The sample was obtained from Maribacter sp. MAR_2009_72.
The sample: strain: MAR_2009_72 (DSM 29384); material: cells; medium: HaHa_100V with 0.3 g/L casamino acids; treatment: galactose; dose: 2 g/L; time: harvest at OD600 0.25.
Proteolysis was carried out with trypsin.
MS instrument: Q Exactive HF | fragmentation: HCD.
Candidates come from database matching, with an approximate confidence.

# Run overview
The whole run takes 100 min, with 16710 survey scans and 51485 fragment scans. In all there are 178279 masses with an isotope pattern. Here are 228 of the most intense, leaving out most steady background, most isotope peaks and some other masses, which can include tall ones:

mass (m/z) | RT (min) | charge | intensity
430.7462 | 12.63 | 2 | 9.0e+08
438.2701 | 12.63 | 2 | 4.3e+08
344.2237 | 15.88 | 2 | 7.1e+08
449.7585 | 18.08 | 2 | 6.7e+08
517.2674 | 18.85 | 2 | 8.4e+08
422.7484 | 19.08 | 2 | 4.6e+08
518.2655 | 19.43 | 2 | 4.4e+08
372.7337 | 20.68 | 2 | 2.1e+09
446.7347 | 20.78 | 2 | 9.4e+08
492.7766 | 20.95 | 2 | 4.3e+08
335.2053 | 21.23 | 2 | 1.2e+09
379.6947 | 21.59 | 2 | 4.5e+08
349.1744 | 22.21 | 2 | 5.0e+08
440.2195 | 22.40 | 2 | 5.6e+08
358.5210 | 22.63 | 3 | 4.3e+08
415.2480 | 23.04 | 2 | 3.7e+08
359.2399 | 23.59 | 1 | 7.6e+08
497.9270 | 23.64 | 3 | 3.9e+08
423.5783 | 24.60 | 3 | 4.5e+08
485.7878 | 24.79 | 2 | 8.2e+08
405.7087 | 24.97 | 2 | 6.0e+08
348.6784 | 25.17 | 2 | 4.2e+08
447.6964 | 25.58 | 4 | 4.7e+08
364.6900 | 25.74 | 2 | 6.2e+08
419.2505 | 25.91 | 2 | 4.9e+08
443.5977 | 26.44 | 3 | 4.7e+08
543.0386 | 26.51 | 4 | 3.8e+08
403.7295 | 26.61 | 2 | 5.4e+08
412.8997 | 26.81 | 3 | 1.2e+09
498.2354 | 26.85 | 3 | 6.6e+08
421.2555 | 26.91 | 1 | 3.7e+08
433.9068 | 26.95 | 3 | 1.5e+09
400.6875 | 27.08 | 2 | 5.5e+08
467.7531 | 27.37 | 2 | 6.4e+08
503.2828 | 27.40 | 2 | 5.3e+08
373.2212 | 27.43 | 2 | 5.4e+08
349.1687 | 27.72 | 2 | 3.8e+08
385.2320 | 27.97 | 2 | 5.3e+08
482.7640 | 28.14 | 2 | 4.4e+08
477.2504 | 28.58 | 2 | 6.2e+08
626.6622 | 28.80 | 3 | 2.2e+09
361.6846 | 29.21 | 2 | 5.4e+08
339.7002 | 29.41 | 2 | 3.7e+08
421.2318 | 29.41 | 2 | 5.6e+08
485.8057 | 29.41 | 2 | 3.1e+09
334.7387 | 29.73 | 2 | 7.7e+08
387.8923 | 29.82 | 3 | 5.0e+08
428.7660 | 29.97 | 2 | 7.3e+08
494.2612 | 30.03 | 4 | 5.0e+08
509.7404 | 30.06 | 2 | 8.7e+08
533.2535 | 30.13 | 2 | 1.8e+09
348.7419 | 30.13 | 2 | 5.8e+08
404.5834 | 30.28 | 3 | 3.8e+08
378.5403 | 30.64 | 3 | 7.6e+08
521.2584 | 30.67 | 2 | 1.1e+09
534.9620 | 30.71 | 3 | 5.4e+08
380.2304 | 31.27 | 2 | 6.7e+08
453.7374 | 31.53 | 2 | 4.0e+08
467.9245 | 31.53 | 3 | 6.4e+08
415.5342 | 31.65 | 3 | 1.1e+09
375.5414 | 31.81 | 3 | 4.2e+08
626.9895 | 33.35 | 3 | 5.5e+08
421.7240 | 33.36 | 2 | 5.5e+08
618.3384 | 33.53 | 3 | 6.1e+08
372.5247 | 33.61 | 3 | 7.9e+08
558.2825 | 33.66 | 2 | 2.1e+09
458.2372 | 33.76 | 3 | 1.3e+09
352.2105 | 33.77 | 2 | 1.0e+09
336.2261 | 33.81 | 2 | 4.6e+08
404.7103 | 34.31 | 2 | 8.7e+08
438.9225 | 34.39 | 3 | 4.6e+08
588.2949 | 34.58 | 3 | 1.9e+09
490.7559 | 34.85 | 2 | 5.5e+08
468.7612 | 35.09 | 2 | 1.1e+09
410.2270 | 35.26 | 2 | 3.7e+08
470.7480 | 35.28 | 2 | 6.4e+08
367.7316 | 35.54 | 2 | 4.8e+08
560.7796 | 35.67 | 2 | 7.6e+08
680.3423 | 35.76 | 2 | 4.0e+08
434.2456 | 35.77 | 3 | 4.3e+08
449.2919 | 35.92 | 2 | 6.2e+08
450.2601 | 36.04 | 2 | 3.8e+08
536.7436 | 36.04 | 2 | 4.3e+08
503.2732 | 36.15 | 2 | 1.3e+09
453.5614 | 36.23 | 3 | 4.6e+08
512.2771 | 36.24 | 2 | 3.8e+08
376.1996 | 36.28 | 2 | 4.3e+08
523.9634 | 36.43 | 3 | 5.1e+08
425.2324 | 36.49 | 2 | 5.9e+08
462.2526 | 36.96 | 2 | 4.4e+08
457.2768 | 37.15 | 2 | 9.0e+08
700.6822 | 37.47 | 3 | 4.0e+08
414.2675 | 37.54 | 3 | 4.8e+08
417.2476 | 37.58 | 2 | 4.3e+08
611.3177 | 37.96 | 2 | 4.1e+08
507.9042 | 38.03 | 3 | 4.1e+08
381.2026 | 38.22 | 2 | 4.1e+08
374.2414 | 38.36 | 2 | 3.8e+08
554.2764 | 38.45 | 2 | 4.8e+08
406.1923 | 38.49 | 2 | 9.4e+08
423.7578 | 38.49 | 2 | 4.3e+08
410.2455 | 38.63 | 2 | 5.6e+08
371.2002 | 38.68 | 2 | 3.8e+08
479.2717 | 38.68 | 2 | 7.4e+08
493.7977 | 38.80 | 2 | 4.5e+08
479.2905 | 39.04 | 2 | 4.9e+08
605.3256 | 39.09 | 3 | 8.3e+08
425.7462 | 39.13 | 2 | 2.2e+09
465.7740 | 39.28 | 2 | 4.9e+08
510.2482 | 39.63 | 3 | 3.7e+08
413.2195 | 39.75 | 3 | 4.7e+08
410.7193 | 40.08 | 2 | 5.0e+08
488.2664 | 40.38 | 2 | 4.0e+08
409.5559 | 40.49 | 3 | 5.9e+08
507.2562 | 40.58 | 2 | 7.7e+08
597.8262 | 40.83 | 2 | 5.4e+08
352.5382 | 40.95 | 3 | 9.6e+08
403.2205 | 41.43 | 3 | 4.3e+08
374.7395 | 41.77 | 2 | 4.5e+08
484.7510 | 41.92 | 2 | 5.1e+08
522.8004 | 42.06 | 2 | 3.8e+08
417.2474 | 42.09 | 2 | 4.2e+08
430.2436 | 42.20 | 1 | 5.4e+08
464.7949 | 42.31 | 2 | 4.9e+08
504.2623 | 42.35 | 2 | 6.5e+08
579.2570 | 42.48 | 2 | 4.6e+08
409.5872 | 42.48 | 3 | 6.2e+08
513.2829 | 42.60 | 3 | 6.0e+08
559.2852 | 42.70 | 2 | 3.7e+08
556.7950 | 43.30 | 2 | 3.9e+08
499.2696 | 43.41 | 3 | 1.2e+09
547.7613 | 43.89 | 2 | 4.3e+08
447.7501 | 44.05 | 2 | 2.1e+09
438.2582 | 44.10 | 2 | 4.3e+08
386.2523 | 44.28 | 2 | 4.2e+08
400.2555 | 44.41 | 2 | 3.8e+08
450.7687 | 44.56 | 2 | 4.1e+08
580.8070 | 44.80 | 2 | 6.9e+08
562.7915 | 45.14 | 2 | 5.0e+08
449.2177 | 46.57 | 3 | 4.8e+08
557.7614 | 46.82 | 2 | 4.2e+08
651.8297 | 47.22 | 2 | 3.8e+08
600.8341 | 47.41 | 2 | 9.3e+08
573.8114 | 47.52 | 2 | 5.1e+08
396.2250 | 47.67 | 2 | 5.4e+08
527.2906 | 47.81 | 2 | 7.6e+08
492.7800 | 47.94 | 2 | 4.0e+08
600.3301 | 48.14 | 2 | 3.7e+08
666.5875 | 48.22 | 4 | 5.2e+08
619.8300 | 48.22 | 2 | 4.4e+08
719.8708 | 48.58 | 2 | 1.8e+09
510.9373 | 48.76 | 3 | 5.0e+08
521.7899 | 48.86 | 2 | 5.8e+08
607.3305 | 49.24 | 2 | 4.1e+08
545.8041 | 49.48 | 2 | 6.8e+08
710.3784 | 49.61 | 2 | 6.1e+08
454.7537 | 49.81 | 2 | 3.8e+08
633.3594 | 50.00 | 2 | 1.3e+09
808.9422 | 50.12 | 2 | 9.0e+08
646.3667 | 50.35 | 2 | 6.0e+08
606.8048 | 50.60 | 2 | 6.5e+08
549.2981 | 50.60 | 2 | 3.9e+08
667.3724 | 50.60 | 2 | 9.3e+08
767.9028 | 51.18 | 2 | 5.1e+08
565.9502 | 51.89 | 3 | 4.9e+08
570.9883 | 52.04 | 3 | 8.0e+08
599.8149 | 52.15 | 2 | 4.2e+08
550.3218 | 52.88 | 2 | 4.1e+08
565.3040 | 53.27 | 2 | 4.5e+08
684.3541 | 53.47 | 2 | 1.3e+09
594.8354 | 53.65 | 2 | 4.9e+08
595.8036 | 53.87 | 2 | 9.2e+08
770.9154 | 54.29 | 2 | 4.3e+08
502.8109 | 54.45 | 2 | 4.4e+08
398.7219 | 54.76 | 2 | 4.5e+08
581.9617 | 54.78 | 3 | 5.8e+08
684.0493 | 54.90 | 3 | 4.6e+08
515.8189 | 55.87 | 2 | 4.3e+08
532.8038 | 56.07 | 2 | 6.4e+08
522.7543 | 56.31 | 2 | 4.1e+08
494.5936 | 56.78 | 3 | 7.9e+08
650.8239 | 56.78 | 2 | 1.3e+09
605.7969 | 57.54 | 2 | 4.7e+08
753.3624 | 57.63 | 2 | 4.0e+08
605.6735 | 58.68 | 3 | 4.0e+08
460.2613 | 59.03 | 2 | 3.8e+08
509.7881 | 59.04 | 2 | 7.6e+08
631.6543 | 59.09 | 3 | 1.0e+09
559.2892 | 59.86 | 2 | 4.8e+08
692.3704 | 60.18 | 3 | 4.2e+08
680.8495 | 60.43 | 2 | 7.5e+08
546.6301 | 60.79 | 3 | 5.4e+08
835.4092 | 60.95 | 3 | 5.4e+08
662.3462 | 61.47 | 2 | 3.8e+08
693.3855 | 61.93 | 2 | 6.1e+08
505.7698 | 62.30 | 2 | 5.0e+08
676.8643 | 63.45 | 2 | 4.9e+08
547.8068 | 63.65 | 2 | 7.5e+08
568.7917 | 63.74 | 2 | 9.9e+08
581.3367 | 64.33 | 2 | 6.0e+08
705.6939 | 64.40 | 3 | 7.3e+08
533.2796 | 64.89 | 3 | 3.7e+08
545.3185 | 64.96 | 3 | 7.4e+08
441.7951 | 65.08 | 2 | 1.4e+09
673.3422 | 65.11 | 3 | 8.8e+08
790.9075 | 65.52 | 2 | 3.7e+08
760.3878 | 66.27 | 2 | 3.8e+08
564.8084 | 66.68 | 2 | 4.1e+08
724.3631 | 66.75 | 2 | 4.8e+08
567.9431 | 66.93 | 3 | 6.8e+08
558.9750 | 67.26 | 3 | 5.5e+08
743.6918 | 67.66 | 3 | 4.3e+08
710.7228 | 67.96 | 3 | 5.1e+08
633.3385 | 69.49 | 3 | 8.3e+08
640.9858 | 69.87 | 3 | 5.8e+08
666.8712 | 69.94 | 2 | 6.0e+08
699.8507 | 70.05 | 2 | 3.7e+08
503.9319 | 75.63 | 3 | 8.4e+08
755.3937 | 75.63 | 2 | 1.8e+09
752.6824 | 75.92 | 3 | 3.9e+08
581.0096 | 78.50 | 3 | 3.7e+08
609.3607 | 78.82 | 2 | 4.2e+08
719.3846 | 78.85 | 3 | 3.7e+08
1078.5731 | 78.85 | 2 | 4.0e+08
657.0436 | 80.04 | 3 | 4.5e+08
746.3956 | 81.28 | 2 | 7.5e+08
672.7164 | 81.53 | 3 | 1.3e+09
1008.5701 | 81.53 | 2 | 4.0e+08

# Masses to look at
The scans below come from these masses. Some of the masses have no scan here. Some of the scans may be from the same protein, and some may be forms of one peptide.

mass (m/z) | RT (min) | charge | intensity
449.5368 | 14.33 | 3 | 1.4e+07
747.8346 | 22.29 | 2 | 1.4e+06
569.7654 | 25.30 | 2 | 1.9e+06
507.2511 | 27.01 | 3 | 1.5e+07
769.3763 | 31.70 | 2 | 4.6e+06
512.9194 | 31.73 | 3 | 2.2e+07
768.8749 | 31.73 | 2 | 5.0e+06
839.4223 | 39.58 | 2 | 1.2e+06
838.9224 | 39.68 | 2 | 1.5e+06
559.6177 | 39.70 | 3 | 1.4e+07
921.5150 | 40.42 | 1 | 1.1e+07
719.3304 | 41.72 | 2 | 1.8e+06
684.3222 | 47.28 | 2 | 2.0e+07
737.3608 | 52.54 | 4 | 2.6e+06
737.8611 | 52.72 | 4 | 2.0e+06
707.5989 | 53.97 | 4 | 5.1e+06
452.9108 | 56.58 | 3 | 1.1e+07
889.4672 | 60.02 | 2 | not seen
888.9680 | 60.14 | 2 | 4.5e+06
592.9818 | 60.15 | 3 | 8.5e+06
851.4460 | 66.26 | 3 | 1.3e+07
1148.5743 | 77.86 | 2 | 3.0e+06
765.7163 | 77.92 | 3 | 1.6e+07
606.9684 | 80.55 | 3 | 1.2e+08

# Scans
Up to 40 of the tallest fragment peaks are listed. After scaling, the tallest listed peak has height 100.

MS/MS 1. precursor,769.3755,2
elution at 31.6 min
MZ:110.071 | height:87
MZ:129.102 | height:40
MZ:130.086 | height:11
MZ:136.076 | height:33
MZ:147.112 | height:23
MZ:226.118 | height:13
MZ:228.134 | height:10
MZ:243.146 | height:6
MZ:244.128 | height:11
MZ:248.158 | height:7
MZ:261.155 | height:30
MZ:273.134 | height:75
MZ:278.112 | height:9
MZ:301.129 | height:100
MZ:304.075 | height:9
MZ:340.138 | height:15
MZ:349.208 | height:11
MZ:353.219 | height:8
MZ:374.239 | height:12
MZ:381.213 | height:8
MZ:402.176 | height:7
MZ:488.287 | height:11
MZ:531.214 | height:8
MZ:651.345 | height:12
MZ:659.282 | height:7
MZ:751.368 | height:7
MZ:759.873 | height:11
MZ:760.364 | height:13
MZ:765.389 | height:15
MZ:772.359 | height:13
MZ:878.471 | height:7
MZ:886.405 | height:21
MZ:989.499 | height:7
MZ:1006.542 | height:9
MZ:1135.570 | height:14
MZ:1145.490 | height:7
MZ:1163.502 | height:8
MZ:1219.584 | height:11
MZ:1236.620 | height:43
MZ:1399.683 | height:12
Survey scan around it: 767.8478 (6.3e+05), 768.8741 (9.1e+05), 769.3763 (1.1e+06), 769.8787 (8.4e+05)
Putative peptide: HYTEQLNYNLNK picked at isotope +1
Estimated confidence: 99%
Ions assigned: 301.13 b2, 110.07 imm. H, 273.13 a2, 1236.62 y10, 129.10 y1-H2O, 136.08 imm. Y, 261.16 y2, 147.11 y1, 886.41 b7, 765.39 y6, 1135.57 y9, 772.36 b6, 760.36 parent-NH3 2+, 1399.68 y11, 651.35 y5, 374.24 y3, 759.87 parent-H2O 2+, 488.29 y4, 1219.58 y10-NH3, 244.13 y2-NH3, 130.09 y1-NH3, 228.13 internal LN, 278.11 internal NY, 531.21 b4, 1163.50 b9, 878.47 y7, 659.28 b5, 989.50 y8-NH3, 402.18 b3, 1145.49 b9-H2O, 243.15 y2-H2O

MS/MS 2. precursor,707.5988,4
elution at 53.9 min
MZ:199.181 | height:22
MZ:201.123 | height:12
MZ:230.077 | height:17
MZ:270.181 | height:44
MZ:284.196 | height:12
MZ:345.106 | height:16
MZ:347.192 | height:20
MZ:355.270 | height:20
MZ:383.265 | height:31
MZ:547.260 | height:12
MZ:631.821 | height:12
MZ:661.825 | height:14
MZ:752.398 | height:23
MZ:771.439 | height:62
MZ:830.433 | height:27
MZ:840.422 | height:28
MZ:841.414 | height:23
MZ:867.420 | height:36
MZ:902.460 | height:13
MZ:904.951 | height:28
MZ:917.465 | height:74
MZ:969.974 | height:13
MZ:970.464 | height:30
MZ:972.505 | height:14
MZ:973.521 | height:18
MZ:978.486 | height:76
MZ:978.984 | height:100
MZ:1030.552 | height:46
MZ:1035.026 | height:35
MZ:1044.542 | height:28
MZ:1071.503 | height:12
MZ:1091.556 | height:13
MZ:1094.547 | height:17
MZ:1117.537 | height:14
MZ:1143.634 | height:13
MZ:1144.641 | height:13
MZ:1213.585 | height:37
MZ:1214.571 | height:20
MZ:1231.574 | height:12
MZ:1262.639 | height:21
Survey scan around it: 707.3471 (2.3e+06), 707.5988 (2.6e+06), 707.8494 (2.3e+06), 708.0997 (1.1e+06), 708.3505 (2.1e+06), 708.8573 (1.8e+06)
Putative peptide: GVGSNDDLIFENRFPAGAVDNYKAEK picked at isotope +1
Estimated confidence: 85%
Ions assigned: 978.98 y17 2+ M+1, 978.49 y17 2+, 867.42 y7, 1035.03 y18 2+, 904.95 y16 2+, 840.42 y15 2+, 752.40 y6, 1262.64 y12, 347.19 y3, 1094.55 y10, 345.11 internal NDD, 1091.56 y19 2+, 969.97 y17-NH3 2+, 547.26 internal FENR, 631.82 y12 2+

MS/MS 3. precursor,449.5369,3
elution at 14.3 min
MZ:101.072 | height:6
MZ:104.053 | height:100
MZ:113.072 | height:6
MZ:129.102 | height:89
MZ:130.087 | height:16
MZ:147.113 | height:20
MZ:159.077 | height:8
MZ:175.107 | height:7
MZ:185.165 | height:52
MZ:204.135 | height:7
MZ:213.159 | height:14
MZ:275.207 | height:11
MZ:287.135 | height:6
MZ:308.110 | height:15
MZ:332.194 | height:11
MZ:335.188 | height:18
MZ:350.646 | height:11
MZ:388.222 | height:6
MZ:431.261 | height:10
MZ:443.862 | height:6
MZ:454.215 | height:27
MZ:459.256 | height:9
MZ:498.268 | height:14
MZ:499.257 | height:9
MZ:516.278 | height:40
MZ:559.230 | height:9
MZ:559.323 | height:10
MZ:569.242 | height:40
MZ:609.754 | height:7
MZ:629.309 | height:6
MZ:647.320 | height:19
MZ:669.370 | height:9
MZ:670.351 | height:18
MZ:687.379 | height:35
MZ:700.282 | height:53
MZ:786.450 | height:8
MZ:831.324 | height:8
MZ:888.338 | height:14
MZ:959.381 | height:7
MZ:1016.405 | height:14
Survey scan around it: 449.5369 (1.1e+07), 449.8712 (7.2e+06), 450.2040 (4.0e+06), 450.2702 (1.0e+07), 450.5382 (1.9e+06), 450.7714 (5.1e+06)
Putative peptide: KAMTDYMTEEK
Estimated confidence: 50%
Ions assigned: 104.05 imm. M, 129.10 y1-H2O, 147.11 y1, 130.09 y1-NH3, 1016.41 y8, 609.75 y10 2+, 443.86 parent-NH3 3+

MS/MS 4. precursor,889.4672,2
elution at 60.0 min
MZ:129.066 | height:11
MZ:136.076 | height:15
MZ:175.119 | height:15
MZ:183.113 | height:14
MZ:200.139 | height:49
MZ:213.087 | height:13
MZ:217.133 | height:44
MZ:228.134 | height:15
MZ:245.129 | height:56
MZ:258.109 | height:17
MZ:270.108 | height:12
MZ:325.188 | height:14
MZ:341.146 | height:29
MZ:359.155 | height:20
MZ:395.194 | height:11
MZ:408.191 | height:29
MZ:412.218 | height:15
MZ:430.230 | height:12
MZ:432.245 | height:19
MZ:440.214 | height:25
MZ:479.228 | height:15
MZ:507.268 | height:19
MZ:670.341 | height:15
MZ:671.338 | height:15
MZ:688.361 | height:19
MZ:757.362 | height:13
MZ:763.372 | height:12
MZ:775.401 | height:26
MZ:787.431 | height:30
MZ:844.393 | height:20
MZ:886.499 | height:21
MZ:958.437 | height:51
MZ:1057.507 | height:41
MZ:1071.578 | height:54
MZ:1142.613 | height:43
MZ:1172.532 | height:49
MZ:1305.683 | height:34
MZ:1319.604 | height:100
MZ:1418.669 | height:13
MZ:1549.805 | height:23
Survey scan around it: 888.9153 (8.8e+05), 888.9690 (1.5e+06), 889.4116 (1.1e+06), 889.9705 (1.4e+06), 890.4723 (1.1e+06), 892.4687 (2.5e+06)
Putative peptide: NLPFYAGQVVQQGLDK picked at isotope +1
Estimated confidence: 99%
Ions assigned: 1071.58 y10, 200.14 a2, 1142.61 y11, 1305.68 y12, 787.43 y7, 408.19 internal PFY, 775.40 y14 2+, 1549.81 y14, 886.50 y8, 688.36 y6, 432.25 y4, 479.23 internal PFYA, 671.34 y6-NH3, 228.13 b2, 136.08 imm. Y, 325.19 b3, 763.37 b7

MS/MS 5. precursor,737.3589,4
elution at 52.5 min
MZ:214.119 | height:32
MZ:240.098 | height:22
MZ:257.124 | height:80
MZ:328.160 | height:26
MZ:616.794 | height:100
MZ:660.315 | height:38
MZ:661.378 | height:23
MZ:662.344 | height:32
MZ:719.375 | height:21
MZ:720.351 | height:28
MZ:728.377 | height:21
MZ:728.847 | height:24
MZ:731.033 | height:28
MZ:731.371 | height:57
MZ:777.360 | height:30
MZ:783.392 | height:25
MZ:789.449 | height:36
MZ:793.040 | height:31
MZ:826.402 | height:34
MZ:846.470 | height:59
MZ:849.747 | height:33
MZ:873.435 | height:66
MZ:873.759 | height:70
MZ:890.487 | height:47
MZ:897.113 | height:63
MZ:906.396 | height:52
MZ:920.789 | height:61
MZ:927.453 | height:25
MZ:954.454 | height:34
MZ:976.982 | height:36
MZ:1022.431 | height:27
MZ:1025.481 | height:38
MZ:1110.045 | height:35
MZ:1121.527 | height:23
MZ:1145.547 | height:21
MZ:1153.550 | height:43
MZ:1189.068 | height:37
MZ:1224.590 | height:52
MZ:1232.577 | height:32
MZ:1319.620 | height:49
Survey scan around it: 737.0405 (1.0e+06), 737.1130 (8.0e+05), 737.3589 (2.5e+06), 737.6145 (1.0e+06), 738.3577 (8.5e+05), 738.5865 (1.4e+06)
Putative peptide: NAAAAAVSAHEVGHAVQHAQAYEWLGMR picked at isotope +1
Estimated confidence: 99%
Ions assigned: 257.12 b3, 873.44 y24 3+, 897.11 y25 3+, 920.79 y26 3+, 1224.59 y10, 1153.55 y9, 1025.48 y8, 1189.07 y21 2+, 976.98 y17 2+, 1110.05 y19 2+, 954.45 y7, 849.75 y23 3+, 662.34 y5, 214.12 internal AAA, 793.04 y21 3+, 720.35 b16-NH3 2+, 328.16 b4, 927.45 y16 2+, 240.10 b3-NH3, 1145.55 y20 2+

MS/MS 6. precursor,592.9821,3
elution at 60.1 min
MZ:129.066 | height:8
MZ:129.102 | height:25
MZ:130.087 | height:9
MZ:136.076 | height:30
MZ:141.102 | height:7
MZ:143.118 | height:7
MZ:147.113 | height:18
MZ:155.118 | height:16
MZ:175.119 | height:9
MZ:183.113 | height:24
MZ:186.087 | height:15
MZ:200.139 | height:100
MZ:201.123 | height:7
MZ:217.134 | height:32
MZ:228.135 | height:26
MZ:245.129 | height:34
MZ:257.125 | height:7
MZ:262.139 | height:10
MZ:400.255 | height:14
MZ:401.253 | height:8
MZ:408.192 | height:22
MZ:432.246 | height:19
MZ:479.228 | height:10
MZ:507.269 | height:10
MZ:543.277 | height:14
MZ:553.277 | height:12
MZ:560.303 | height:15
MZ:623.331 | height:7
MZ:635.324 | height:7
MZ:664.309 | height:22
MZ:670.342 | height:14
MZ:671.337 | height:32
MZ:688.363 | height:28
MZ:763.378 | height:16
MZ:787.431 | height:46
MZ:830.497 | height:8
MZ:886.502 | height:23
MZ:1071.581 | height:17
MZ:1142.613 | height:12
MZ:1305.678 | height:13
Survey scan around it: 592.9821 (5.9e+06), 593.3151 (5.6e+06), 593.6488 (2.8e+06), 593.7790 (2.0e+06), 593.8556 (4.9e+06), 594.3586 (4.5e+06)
Putative peptide: NLPFYAGQVVQQGLDK
Estimated confidence: 99%
Ions assigned: 200.14 a2, 787.43 y7, 245.13 internal PF, 217.13 internal PF-CO, 671.34 y6-NH3, 136.08 imm. Y, 688.36 y6, 228.14 b2, 129.10 y1-H2O, 886.50 y8, 664.31 internal PFYAGQ, 408.19 internal PFY, 432.25 y4, 147.11 y1, 1071.58 y10, 763.38 b7, 560.30 y5, 186.09 internal GQ, 543.28 y5-NH3, 1305.68 y12, 1142.61 y11, 479.23 internal PFYA, 262.14 y2, 130.09 y1-NH3, 129.07 internal AG, 635.32 b5, 257.13 internal QQ

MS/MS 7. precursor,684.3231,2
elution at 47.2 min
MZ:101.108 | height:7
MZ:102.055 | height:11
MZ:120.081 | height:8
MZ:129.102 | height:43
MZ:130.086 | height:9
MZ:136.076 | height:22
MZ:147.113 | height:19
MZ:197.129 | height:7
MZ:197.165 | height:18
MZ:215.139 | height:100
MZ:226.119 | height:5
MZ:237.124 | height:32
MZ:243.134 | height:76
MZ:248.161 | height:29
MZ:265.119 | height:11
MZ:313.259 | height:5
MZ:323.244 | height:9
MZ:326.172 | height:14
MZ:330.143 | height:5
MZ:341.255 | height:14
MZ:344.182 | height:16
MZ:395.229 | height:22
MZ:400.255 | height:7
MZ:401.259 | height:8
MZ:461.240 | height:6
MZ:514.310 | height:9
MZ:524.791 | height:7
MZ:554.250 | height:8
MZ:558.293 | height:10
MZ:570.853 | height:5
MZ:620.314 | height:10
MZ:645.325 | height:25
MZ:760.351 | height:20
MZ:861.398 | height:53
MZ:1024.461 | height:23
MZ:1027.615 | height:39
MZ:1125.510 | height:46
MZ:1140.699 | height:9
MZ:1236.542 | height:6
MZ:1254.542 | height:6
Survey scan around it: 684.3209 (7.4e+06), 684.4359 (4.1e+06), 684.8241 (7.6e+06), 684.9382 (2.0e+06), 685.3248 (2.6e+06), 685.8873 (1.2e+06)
Putative peptide: LETYTDSYFTK
Estimated confidence: 99%
Ions assigned: 215.14 a2, 243.13 b2, 861.40 y7, 1125.51 y9, 129.10 y1-H2O, 237.12 internal TY-CO, 248.16 y2, 645.33 y5, 1024.46 y8, 395.23 y3, 136.08 imm. Y, 760.35 y6, 147.11 y1, 344.18 b3, 326.17 b3-H2O, 265.12 internal TY, 102.06 imm. E, 558.29 y4, 130.09 y1-NH3, 120.08 imm. F, 554.25 y9-H2O 2+, 101.11 imm. K, 1254.54 y10, 1236.54 y10-H2O

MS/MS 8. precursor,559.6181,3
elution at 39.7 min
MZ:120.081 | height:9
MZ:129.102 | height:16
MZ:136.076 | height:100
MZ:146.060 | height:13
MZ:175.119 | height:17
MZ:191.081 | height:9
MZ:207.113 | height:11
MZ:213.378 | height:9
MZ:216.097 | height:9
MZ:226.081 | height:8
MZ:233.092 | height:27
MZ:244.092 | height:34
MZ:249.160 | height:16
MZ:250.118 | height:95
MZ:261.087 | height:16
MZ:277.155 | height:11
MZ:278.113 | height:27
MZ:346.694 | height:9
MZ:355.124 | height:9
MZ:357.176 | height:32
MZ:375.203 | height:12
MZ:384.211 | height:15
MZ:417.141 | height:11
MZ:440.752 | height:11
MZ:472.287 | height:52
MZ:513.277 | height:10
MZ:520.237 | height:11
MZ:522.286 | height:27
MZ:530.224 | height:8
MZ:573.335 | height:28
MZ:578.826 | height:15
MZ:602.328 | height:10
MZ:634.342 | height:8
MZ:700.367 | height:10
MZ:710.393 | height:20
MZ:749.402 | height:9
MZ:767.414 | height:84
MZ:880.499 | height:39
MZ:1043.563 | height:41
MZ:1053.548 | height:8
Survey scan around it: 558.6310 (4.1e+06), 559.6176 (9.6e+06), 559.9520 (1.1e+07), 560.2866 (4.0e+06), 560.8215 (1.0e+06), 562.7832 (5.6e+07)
Putative peptide: NYNEIYIGHTPVTR
Estimated confidence: 99%
Ions assigned: 136.08 imm. Y, 250.12 a2, 767.41 y7, 472.29 y4, 1043.56 y9, 880.50 y8, 244.09 internal NE, 357.18 internal NEI, 573.34 y5, 278.11 b2, 522.29 y9 2+, 710.39 y6, 175.12 y1, 249.16 internal IY-CO, 261.09 b2-NH3, 384.21 y7 2+, 578.83 y10 2+, 375.20 y7-H2O 2+, 440.75 y8 2+, 520.24 internal YNEI, 277.16 internal IY, 513.28 y9-H2O 2+, 700.37 y12 2+, 749.40 y7-H2O, 216.10 internal NE-CO, 346.69 y6-H2O 2+, 634.34 y11-H2O 2+, 226.08 internal NE-H2O

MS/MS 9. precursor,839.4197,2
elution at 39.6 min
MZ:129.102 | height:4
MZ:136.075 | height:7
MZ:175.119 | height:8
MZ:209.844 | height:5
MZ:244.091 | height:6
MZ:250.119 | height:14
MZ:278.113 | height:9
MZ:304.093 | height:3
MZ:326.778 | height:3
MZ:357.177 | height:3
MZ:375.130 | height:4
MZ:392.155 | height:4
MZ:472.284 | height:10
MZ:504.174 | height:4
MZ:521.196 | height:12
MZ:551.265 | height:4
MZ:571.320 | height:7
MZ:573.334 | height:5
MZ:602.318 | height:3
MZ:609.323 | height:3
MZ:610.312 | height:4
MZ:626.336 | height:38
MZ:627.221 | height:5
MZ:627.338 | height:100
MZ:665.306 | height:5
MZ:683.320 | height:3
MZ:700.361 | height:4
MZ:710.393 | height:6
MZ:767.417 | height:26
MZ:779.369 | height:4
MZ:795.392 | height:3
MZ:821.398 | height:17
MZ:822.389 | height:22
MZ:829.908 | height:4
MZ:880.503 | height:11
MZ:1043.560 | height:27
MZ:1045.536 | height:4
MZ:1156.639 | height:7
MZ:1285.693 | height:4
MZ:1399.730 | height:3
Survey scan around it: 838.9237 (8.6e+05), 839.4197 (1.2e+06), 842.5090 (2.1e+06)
Putative peptide: NYNEIYIGHTPVTR picked at isotope +1
Estimated confidence: 99%
Ions assigned: 1043.56 y9, 767.42 y7, 250.12 a2, 521.20 b4, 880.50 y8, 472.28 y4, 278.11 b2, 175.12 y1, 1156.64 y10, 136.08 imm. Y, 244.09 internal NE, 710.39 y6, 573.33 y5, 700.36 y12 2+, 504.17 b4-NH3, 392.16 b3, 1285.69 y11, 829.91 parent-H2O 2+, 375.13 b3-NH3, 1399.73 y12, 357.18 internal NEI

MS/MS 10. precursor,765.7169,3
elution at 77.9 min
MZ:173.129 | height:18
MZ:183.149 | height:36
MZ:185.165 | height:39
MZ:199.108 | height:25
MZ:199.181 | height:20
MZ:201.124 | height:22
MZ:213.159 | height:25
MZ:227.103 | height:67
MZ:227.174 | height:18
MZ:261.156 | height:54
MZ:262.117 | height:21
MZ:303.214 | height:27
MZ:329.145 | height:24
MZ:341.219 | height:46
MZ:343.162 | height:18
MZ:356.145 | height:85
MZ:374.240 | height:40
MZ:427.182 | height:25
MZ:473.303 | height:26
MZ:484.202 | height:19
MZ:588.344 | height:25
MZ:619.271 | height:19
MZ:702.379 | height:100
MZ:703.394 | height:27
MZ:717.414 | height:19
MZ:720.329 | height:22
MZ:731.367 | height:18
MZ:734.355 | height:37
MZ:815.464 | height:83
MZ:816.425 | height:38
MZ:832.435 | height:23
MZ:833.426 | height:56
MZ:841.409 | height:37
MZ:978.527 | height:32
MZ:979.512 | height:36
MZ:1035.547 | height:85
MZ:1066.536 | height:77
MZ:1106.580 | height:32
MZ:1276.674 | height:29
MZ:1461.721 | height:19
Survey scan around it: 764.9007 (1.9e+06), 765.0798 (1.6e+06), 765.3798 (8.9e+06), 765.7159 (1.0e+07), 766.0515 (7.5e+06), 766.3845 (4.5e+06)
Putative peptide: VLFNMEVPEEAGYINDVLNK picked at isotope +1
Estimated confidence: 99%
Ions assigned: 702.38 y6, 1035.55 y9, 356.15 internal PEE, 815.46 y7, 227.10 internal PE, 833.43 b7, 261.16 y2, 374.24 y3, 185.17 a2, 734.36 b6, 978.53 y8, 1106.58 y10, 427.18 internal PEEA, 213.16 b2, 199.11 internal PE-CO, 329.15 internal NDV, 262.12 internal FN, 484.20 internal PEEAG, 1461.72 y13, 731.37 y13 2+, 343.16 internal IND

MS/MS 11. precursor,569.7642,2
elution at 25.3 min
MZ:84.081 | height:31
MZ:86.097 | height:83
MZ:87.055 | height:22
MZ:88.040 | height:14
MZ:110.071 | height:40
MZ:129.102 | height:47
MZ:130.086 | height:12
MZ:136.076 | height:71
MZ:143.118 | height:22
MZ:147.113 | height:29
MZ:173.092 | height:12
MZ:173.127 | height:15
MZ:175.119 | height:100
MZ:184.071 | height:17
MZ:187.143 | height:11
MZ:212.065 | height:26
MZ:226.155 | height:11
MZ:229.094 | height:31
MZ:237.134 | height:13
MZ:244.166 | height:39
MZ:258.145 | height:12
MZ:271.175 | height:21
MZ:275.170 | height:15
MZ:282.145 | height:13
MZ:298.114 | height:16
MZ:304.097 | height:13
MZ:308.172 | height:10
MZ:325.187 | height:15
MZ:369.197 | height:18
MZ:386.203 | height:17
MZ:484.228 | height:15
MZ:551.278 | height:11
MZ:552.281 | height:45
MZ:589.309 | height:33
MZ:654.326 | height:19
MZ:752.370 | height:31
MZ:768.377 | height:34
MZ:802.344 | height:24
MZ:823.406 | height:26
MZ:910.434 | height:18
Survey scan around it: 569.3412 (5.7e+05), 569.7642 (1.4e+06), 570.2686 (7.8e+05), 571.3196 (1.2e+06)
Putative peptide: NNSAYWQQK
Estimated confidence: 90%
From: Heme chaperone HemW (SAMN05192540_1664, A0A1H4MKP5, Maribacter dokdonensis)
Ions assigned: 136.08 imm. Y, 129.10 y1-H2O, 589.31 y4, 84.08 imm. K-NH3, 752.37 y5, 229.09 b2, 147.11 y1, 823.41 y6, 212.07 b2-NH3, 87.06 a1, 910.43 y7, 386.20 y3-NH3, 298.11 b3-H2O, 275.17 y2, 130.09 y1-NH3, 258.15 y2-NH3

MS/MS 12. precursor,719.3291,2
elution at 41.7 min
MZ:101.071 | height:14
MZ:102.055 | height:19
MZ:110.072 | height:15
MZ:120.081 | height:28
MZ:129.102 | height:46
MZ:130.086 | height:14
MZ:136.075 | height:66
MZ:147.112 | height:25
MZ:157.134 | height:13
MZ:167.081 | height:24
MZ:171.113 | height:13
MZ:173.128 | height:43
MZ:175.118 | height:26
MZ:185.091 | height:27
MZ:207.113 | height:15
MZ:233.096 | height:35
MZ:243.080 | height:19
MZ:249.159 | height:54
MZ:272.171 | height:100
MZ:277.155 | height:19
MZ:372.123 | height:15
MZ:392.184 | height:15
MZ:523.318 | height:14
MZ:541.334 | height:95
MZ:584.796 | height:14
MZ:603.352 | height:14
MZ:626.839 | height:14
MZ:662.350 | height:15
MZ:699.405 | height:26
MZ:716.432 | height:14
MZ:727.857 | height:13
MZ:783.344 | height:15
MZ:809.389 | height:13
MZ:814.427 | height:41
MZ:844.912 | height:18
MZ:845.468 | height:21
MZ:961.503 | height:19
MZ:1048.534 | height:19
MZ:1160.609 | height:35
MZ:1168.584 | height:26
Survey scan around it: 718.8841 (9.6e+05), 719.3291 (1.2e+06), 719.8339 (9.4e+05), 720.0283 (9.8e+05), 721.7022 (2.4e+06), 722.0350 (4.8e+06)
Putative peptide: EMESFDGTPPTVK
Estimated confidence: 99%
Ions assigned: 541.33 y5, 129.10 y1-H2O, 814.43 y8, 233.10 a2, 120.08 imm. F, 699.41 y7, 147.11 y1, 102.06 a1, 961.50 y9, 1048.53 y10, 243.08 b2-H2O, 372.12 b3-H2O, 523.32 y5-H2O, 130.09 y1-NH3
Probable co-eluting peptide: IYDSLEIVNKDK/2 at m/z 718.88, with 277.16 b2, 392.18 b3, 716.43 y6, 845.47 y7, 1160.61 y10

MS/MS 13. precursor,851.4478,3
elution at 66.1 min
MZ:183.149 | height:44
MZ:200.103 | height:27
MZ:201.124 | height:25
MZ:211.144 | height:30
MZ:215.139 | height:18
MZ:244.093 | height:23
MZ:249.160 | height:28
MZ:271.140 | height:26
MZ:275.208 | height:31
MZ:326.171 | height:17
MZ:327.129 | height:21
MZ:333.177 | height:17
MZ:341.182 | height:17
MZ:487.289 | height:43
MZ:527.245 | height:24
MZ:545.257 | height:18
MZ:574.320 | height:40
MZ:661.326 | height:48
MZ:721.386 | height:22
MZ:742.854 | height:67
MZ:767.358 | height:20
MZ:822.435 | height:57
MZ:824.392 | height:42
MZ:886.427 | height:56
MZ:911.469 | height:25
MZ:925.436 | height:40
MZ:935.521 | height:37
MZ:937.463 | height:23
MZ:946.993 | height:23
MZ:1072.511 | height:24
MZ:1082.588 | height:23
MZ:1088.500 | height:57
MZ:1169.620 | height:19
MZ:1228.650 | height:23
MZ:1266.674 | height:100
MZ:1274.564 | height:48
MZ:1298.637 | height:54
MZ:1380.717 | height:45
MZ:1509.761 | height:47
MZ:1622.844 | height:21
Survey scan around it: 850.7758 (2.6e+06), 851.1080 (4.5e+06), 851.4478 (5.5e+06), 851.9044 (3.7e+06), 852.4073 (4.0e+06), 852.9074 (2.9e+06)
Putative peptide: LSDQTLAAQIENPSFITFSPDKK picked at isotope +2
Estimated confidence: 99%
Ions assigned: 1266.67 y11, 822.44 y7, 1509.76 y13, 1380.72 y12, 487.29 y4, 574.32 y5, 935.52 y8, 275.21 y2, 200.10 internal AQ, 271.14 internal AAQ, 911.47 y16 2+, 201.12 b2, 527.25 b5-H2O, 1082.59 y9, 244.09 internal DQ, 946.99 y17 2+, 721.39 y6, 1622.84 y14, 1169.62 y10, 545.26 b5, 215.14 internal TL, 341.18 internal PDK

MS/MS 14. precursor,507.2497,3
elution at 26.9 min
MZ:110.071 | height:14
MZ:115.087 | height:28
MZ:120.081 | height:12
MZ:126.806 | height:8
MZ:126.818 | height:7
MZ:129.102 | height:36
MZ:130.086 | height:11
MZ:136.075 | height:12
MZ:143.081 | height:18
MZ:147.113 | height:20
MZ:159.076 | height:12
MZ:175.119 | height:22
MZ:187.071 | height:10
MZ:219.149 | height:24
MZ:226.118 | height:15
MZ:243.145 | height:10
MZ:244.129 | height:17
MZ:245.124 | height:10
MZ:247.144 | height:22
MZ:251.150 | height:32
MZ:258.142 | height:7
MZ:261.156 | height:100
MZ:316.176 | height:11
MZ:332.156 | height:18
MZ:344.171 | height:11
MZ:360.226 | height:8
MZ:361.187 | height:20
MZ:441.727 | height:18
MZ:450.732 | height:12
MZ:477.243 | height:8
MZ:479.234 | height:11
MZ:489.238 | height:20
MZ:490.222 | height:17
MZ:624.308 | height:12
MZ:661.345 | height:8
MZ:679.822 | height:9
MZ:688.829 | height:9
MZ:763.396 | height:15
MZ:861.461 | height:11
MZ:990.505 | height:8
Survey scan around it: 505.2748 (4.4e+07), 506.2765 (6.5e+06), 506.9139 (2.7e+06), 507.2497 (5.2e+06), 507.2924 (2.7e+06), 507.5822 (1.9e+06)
Putative peptide: AAEDAAETVKEAGEK picked at isotope +1
Estimated confidence: 90%
Ions assigned: 129.10 y1-H2O, 115.09 a2, 147.11 y1, 143.08 b2, 244.13 a3, 624.31 y12 2+, 861.46 y8, 130.09 y1-NH3, 688.83 y13 2+, 679.82 y13-H2O 2+, 661.35 y6, 990.51 y9, 258.14 y2-H2O

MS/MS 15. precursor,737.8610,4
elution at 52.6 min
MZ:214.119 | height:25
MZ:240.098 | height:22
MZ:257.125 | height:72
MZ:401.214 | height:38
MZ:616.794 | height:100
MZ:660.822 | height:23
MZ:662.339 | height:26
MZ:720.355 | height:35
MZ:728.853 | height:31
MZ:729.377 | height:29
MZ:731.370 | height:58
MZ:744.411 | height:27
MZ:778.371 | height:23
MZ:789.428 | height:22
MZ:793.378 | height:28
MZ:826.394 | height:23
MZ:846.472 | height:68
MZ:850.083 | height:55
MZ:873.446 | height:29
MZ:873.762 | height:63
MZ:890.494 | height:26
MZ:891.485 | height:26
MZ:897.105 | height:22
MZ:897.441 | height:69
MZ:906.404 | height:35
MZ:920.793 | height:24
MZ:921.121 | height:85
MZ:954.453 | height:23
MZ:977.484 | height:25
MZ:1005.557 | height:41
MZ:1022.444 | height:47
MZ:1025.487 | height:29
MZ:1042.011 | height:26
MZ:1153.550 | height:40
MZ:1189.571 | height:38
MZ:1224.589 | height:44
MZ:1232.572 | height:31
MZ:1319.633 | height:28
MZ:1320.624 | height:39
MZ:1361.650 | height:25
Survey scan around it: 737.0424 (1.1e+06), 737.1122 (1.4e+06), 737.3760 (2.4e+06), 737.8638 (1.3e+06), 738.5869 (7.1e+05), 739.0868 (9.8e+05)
Putative peptide: NAAAAAVSAHEVGHAVQ[Deamidated]HAQAYEWLGMR picked at isotope +2
Estimated confidence: 90%
Ions assigned: 921.12 y26 3+, 257.13 b3, 897.44 b19 2+, 873.76 y24 3+, 850.08 y23 3+, 1224.59 y10, 1153.55 y9, 1189.57 y21 2+, 720.36 b16-NH3 2+, 1025.49 y8, 793.38 b17 2+, 662.34 y5, 1042.01 y18 2+, 214.12 internal AAA, 1361.65 y11, 977.48 y17 2+, 826.39 y22 3+, 954.45 y7, 240.10 b3-NH3

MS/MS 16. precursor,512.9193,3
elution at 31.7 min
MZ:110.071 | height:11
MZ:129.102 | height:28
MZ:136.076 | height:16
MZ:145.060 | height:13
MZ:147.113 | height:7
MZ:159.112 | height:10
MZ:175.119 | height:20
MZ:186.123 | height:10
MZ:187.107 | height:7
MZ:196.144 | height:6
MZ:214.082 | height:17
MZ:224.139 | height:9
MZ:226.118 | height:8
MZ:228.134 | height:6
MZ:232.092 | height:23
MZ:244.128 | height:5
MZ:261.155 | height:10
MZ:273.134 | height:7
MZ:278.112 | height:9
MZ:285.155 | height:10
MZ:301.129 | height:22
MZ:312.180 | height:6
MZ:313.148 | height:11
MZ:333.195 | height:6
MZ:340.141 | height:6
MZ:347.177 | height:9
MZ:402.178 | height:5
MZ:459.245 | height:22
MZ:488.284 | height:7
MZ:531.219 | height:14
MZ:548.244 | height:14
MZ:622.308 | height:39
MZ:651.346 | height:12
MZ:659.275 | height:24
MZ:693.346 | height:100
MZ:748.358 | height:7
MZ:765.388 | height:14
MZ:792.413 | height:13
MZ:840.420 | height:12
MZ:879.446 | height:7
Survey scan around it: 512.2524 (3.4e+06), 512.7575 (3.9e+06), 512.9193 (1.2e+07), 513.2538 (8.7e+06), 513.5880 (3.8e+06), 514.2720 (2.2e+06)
Putative peptide: HYTEQLNYNLNK
Estimated confidence: 99%
Ions assigned: 129.10 y1-H2O, 659.28 b5, 301.13 b2, 136.08 imm. Y, 765.39 y6, 531.22 b4, 651.35 y5, 110.07 imm. H, 261.16 y2, 488.28 y4, 147.11 y1, 273.13 a2, 748.36 y6-NH3, 402.18 b3, 244.13 y2-NH3

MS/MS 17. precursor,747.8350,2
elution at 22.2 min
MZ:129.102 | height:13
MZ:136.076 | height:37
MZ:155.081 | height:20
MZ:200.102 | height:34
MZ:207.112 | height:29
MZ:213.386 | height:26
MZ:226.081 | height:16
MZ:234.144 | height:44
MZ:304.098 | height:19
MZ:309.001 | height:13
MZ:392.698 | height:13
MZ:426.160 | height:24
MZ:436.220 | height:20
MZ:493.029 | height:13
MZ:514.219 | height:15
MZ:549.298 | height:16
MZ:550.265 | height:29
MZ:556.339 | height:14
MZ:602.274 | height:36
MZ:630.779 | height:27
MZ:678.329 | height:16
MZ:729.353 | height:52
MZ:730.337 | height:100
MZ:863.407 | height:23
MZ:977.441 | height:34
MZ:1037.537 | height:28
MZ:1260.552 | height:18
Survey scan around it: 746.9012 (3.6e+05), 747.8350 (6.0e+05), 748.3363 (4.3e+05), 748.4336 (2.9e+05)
Putative peptide: YAGPENNAQANMSK
Estimated confidence: 99%
Ions assigned: 234.14 y2, 136.08 imm. Y, 602.27 y11 2+, 200.10 internal AQ, 977.44 y9, 550.27 y5, 207.11 a2, 630.78 y12 2+, 863.41 y8, 155.08 internal GP, 1260.55 y12, 678.33 y6, 129.10 y1-H2O

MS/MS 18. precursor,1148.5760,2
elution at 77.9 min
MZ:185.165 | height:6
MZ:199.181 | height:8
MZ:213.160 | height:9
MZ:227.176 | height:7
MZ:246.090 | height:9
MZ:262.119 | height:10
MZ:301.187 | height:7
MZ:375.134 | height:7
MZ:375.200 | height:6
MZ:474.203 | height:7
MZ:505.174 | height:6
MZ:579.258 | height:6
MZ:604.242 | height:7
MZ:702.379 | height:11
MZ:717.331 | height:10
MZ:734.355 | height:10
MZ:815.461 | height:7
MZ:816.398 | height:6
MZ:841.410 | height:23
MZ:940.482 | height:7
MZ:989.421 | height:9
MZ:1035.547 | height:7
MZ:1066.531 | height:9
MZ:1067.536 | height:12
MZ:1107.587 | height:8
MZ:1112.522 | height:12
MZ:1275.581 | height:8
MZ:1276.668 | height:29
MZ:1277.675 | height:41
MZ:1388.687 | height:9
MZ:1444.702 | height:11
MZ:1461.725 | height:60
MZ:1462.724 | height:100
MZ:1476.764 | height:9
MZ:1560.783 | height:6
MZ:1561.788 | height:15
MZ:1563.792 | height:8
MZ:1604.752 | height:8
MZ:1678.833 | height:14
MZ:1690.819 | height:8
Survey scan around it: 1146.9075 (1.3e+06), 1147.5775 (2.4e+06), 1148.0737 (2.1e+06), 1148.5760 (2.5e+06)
Putative peptide: VLFNMEVPEEAGYINDVLNK picked at isotope +2
Estimated confidence: 90%
Ions assigned: 1462.72 y13 M+1, 1461.73 y13, 1561.79 y14 M+1, 702.38 y6, 1444.70 y13-NH3, 734.36 b6, 717.33 b6-NH3, 213.16 b2, 474.20 internal NMEV, 815.46 y7, 1035.55 y9, 375.13 internal NME, 1560.78 y14, 816.40 b7-NH3, 375.20 internal LFN, 185.17 a2

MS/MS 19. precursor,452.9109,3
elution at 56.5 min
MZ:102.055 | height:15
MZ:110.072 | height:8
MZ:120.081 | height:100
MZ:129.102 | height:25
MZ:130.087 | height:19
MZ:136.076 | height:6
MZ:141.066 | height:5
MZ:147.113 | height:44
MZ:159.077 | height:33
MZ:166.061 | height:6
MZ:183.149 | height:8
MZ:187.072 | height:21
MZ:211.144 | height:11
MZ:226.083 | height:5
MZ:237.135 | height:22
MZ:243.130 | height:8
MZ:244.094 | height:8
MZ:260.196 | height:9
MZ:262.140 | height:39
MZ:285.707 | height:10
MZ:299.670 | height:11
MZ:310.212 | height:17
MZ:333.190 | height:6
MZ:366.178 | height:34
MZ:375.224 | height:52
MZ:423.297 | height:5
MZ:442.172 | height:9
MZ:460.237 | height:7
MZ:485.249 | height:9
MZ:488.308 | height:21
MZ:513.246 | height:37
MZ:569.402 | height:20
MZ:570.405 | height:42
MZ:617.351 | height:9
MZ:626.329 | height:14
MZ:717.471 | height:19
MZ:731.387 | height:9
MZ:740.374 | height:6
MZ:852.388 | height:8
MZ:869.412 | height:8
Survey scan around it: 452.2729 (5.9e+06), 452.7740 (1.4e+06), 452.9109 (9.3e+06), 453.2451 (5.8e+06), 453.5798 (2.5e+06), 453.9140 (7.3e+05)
Putative peptide: VHEFLNELLDK
Estimated confidence: 99%
Ions assigned: 120.08 imm. F, 375.22 y3, 147.11 y1, 262.14 y2, 513.25 b4, 366.18 b3, 129.10 y1-H2O, 237.14 b2, 488.31 y4, 130.09 y1-NH3, 102.06 imm. E, 626.33 b5, 485.25 a4, 617.35 y5, 731.39 y6, 110.07 imm. H, 869.41 b7, 852.39 b7-NH3, 244.09 internal NE, 740.37 b6, 226.08 internal NE-H2O

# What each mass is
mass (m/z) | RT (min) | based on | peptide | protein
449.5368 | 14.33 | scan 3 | KAMTDYMTEEK (uncertain) | -
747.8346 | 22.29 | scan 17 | YAGPENNAQANMSK | -
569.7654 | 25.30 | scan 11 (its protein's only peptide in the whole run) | NNSAYWQQK | Heme chaperone HemW (A0A1H4MKP5) (rests on one peptide)
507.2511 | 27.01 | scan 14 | AAEDAAETVKEAGEK picked at isotope +1 | -
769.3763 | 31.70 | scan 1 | HYTEQLNYNLNK picked at isotope +1 | -
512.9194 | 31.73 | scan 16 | HYTEQLNYNLNK | -
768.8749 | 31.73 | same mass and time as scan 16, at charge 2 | HYTEQLNYNLNK | -
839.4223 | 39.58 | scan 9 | NYNEIYIGHTPVTR picked at isotope +1 | -
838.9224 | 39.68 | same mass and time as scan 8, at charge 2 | NYNEIYIGHTPVTR | -
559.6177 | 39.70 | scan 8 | NYNEIYIGHTPVTR | -
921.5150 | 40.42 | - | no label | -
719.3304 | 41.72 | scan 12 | EMESFDGTPPTVK | -
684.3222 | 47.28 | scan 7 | LETYTDSYFTK | -
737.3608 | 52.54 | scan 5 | NAAAAAVSAHEVGHAVQHAQAYEWLGMR picked at isotope +1 | -
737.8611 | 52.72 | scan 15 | NAAAAAVSAHEVGHAVQ[Deamidated]HAQAYEWLGMR picked at isotope +2 | -
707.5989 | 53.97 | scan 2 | GVGSNDDLIFENRFPAGAVDNYKAEK picked at isotope +1 | -
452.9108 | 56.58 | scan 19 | VHEFLNELLDK | -
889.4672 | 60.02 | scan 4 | NLPFYAGQVVQQGLDK picked at isotope +1 | -
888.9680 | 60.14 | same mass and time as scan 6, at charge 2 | NLPFYAGQVVQQGLDK | -
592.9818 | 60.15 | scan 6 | NLPFYAGQVVQQGLDK | -
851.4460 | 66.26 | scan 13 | LSDQTLAAQIENPSFITFSPDKK picked at isotope +2 | -
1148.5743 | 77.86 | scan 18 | VLFNMEVPEEAGYINDVLNK picked at isotope +2 | -
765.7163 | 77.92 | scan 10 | VLFNMEVPEEAGYINDVLNK picked at isotope +1 | -
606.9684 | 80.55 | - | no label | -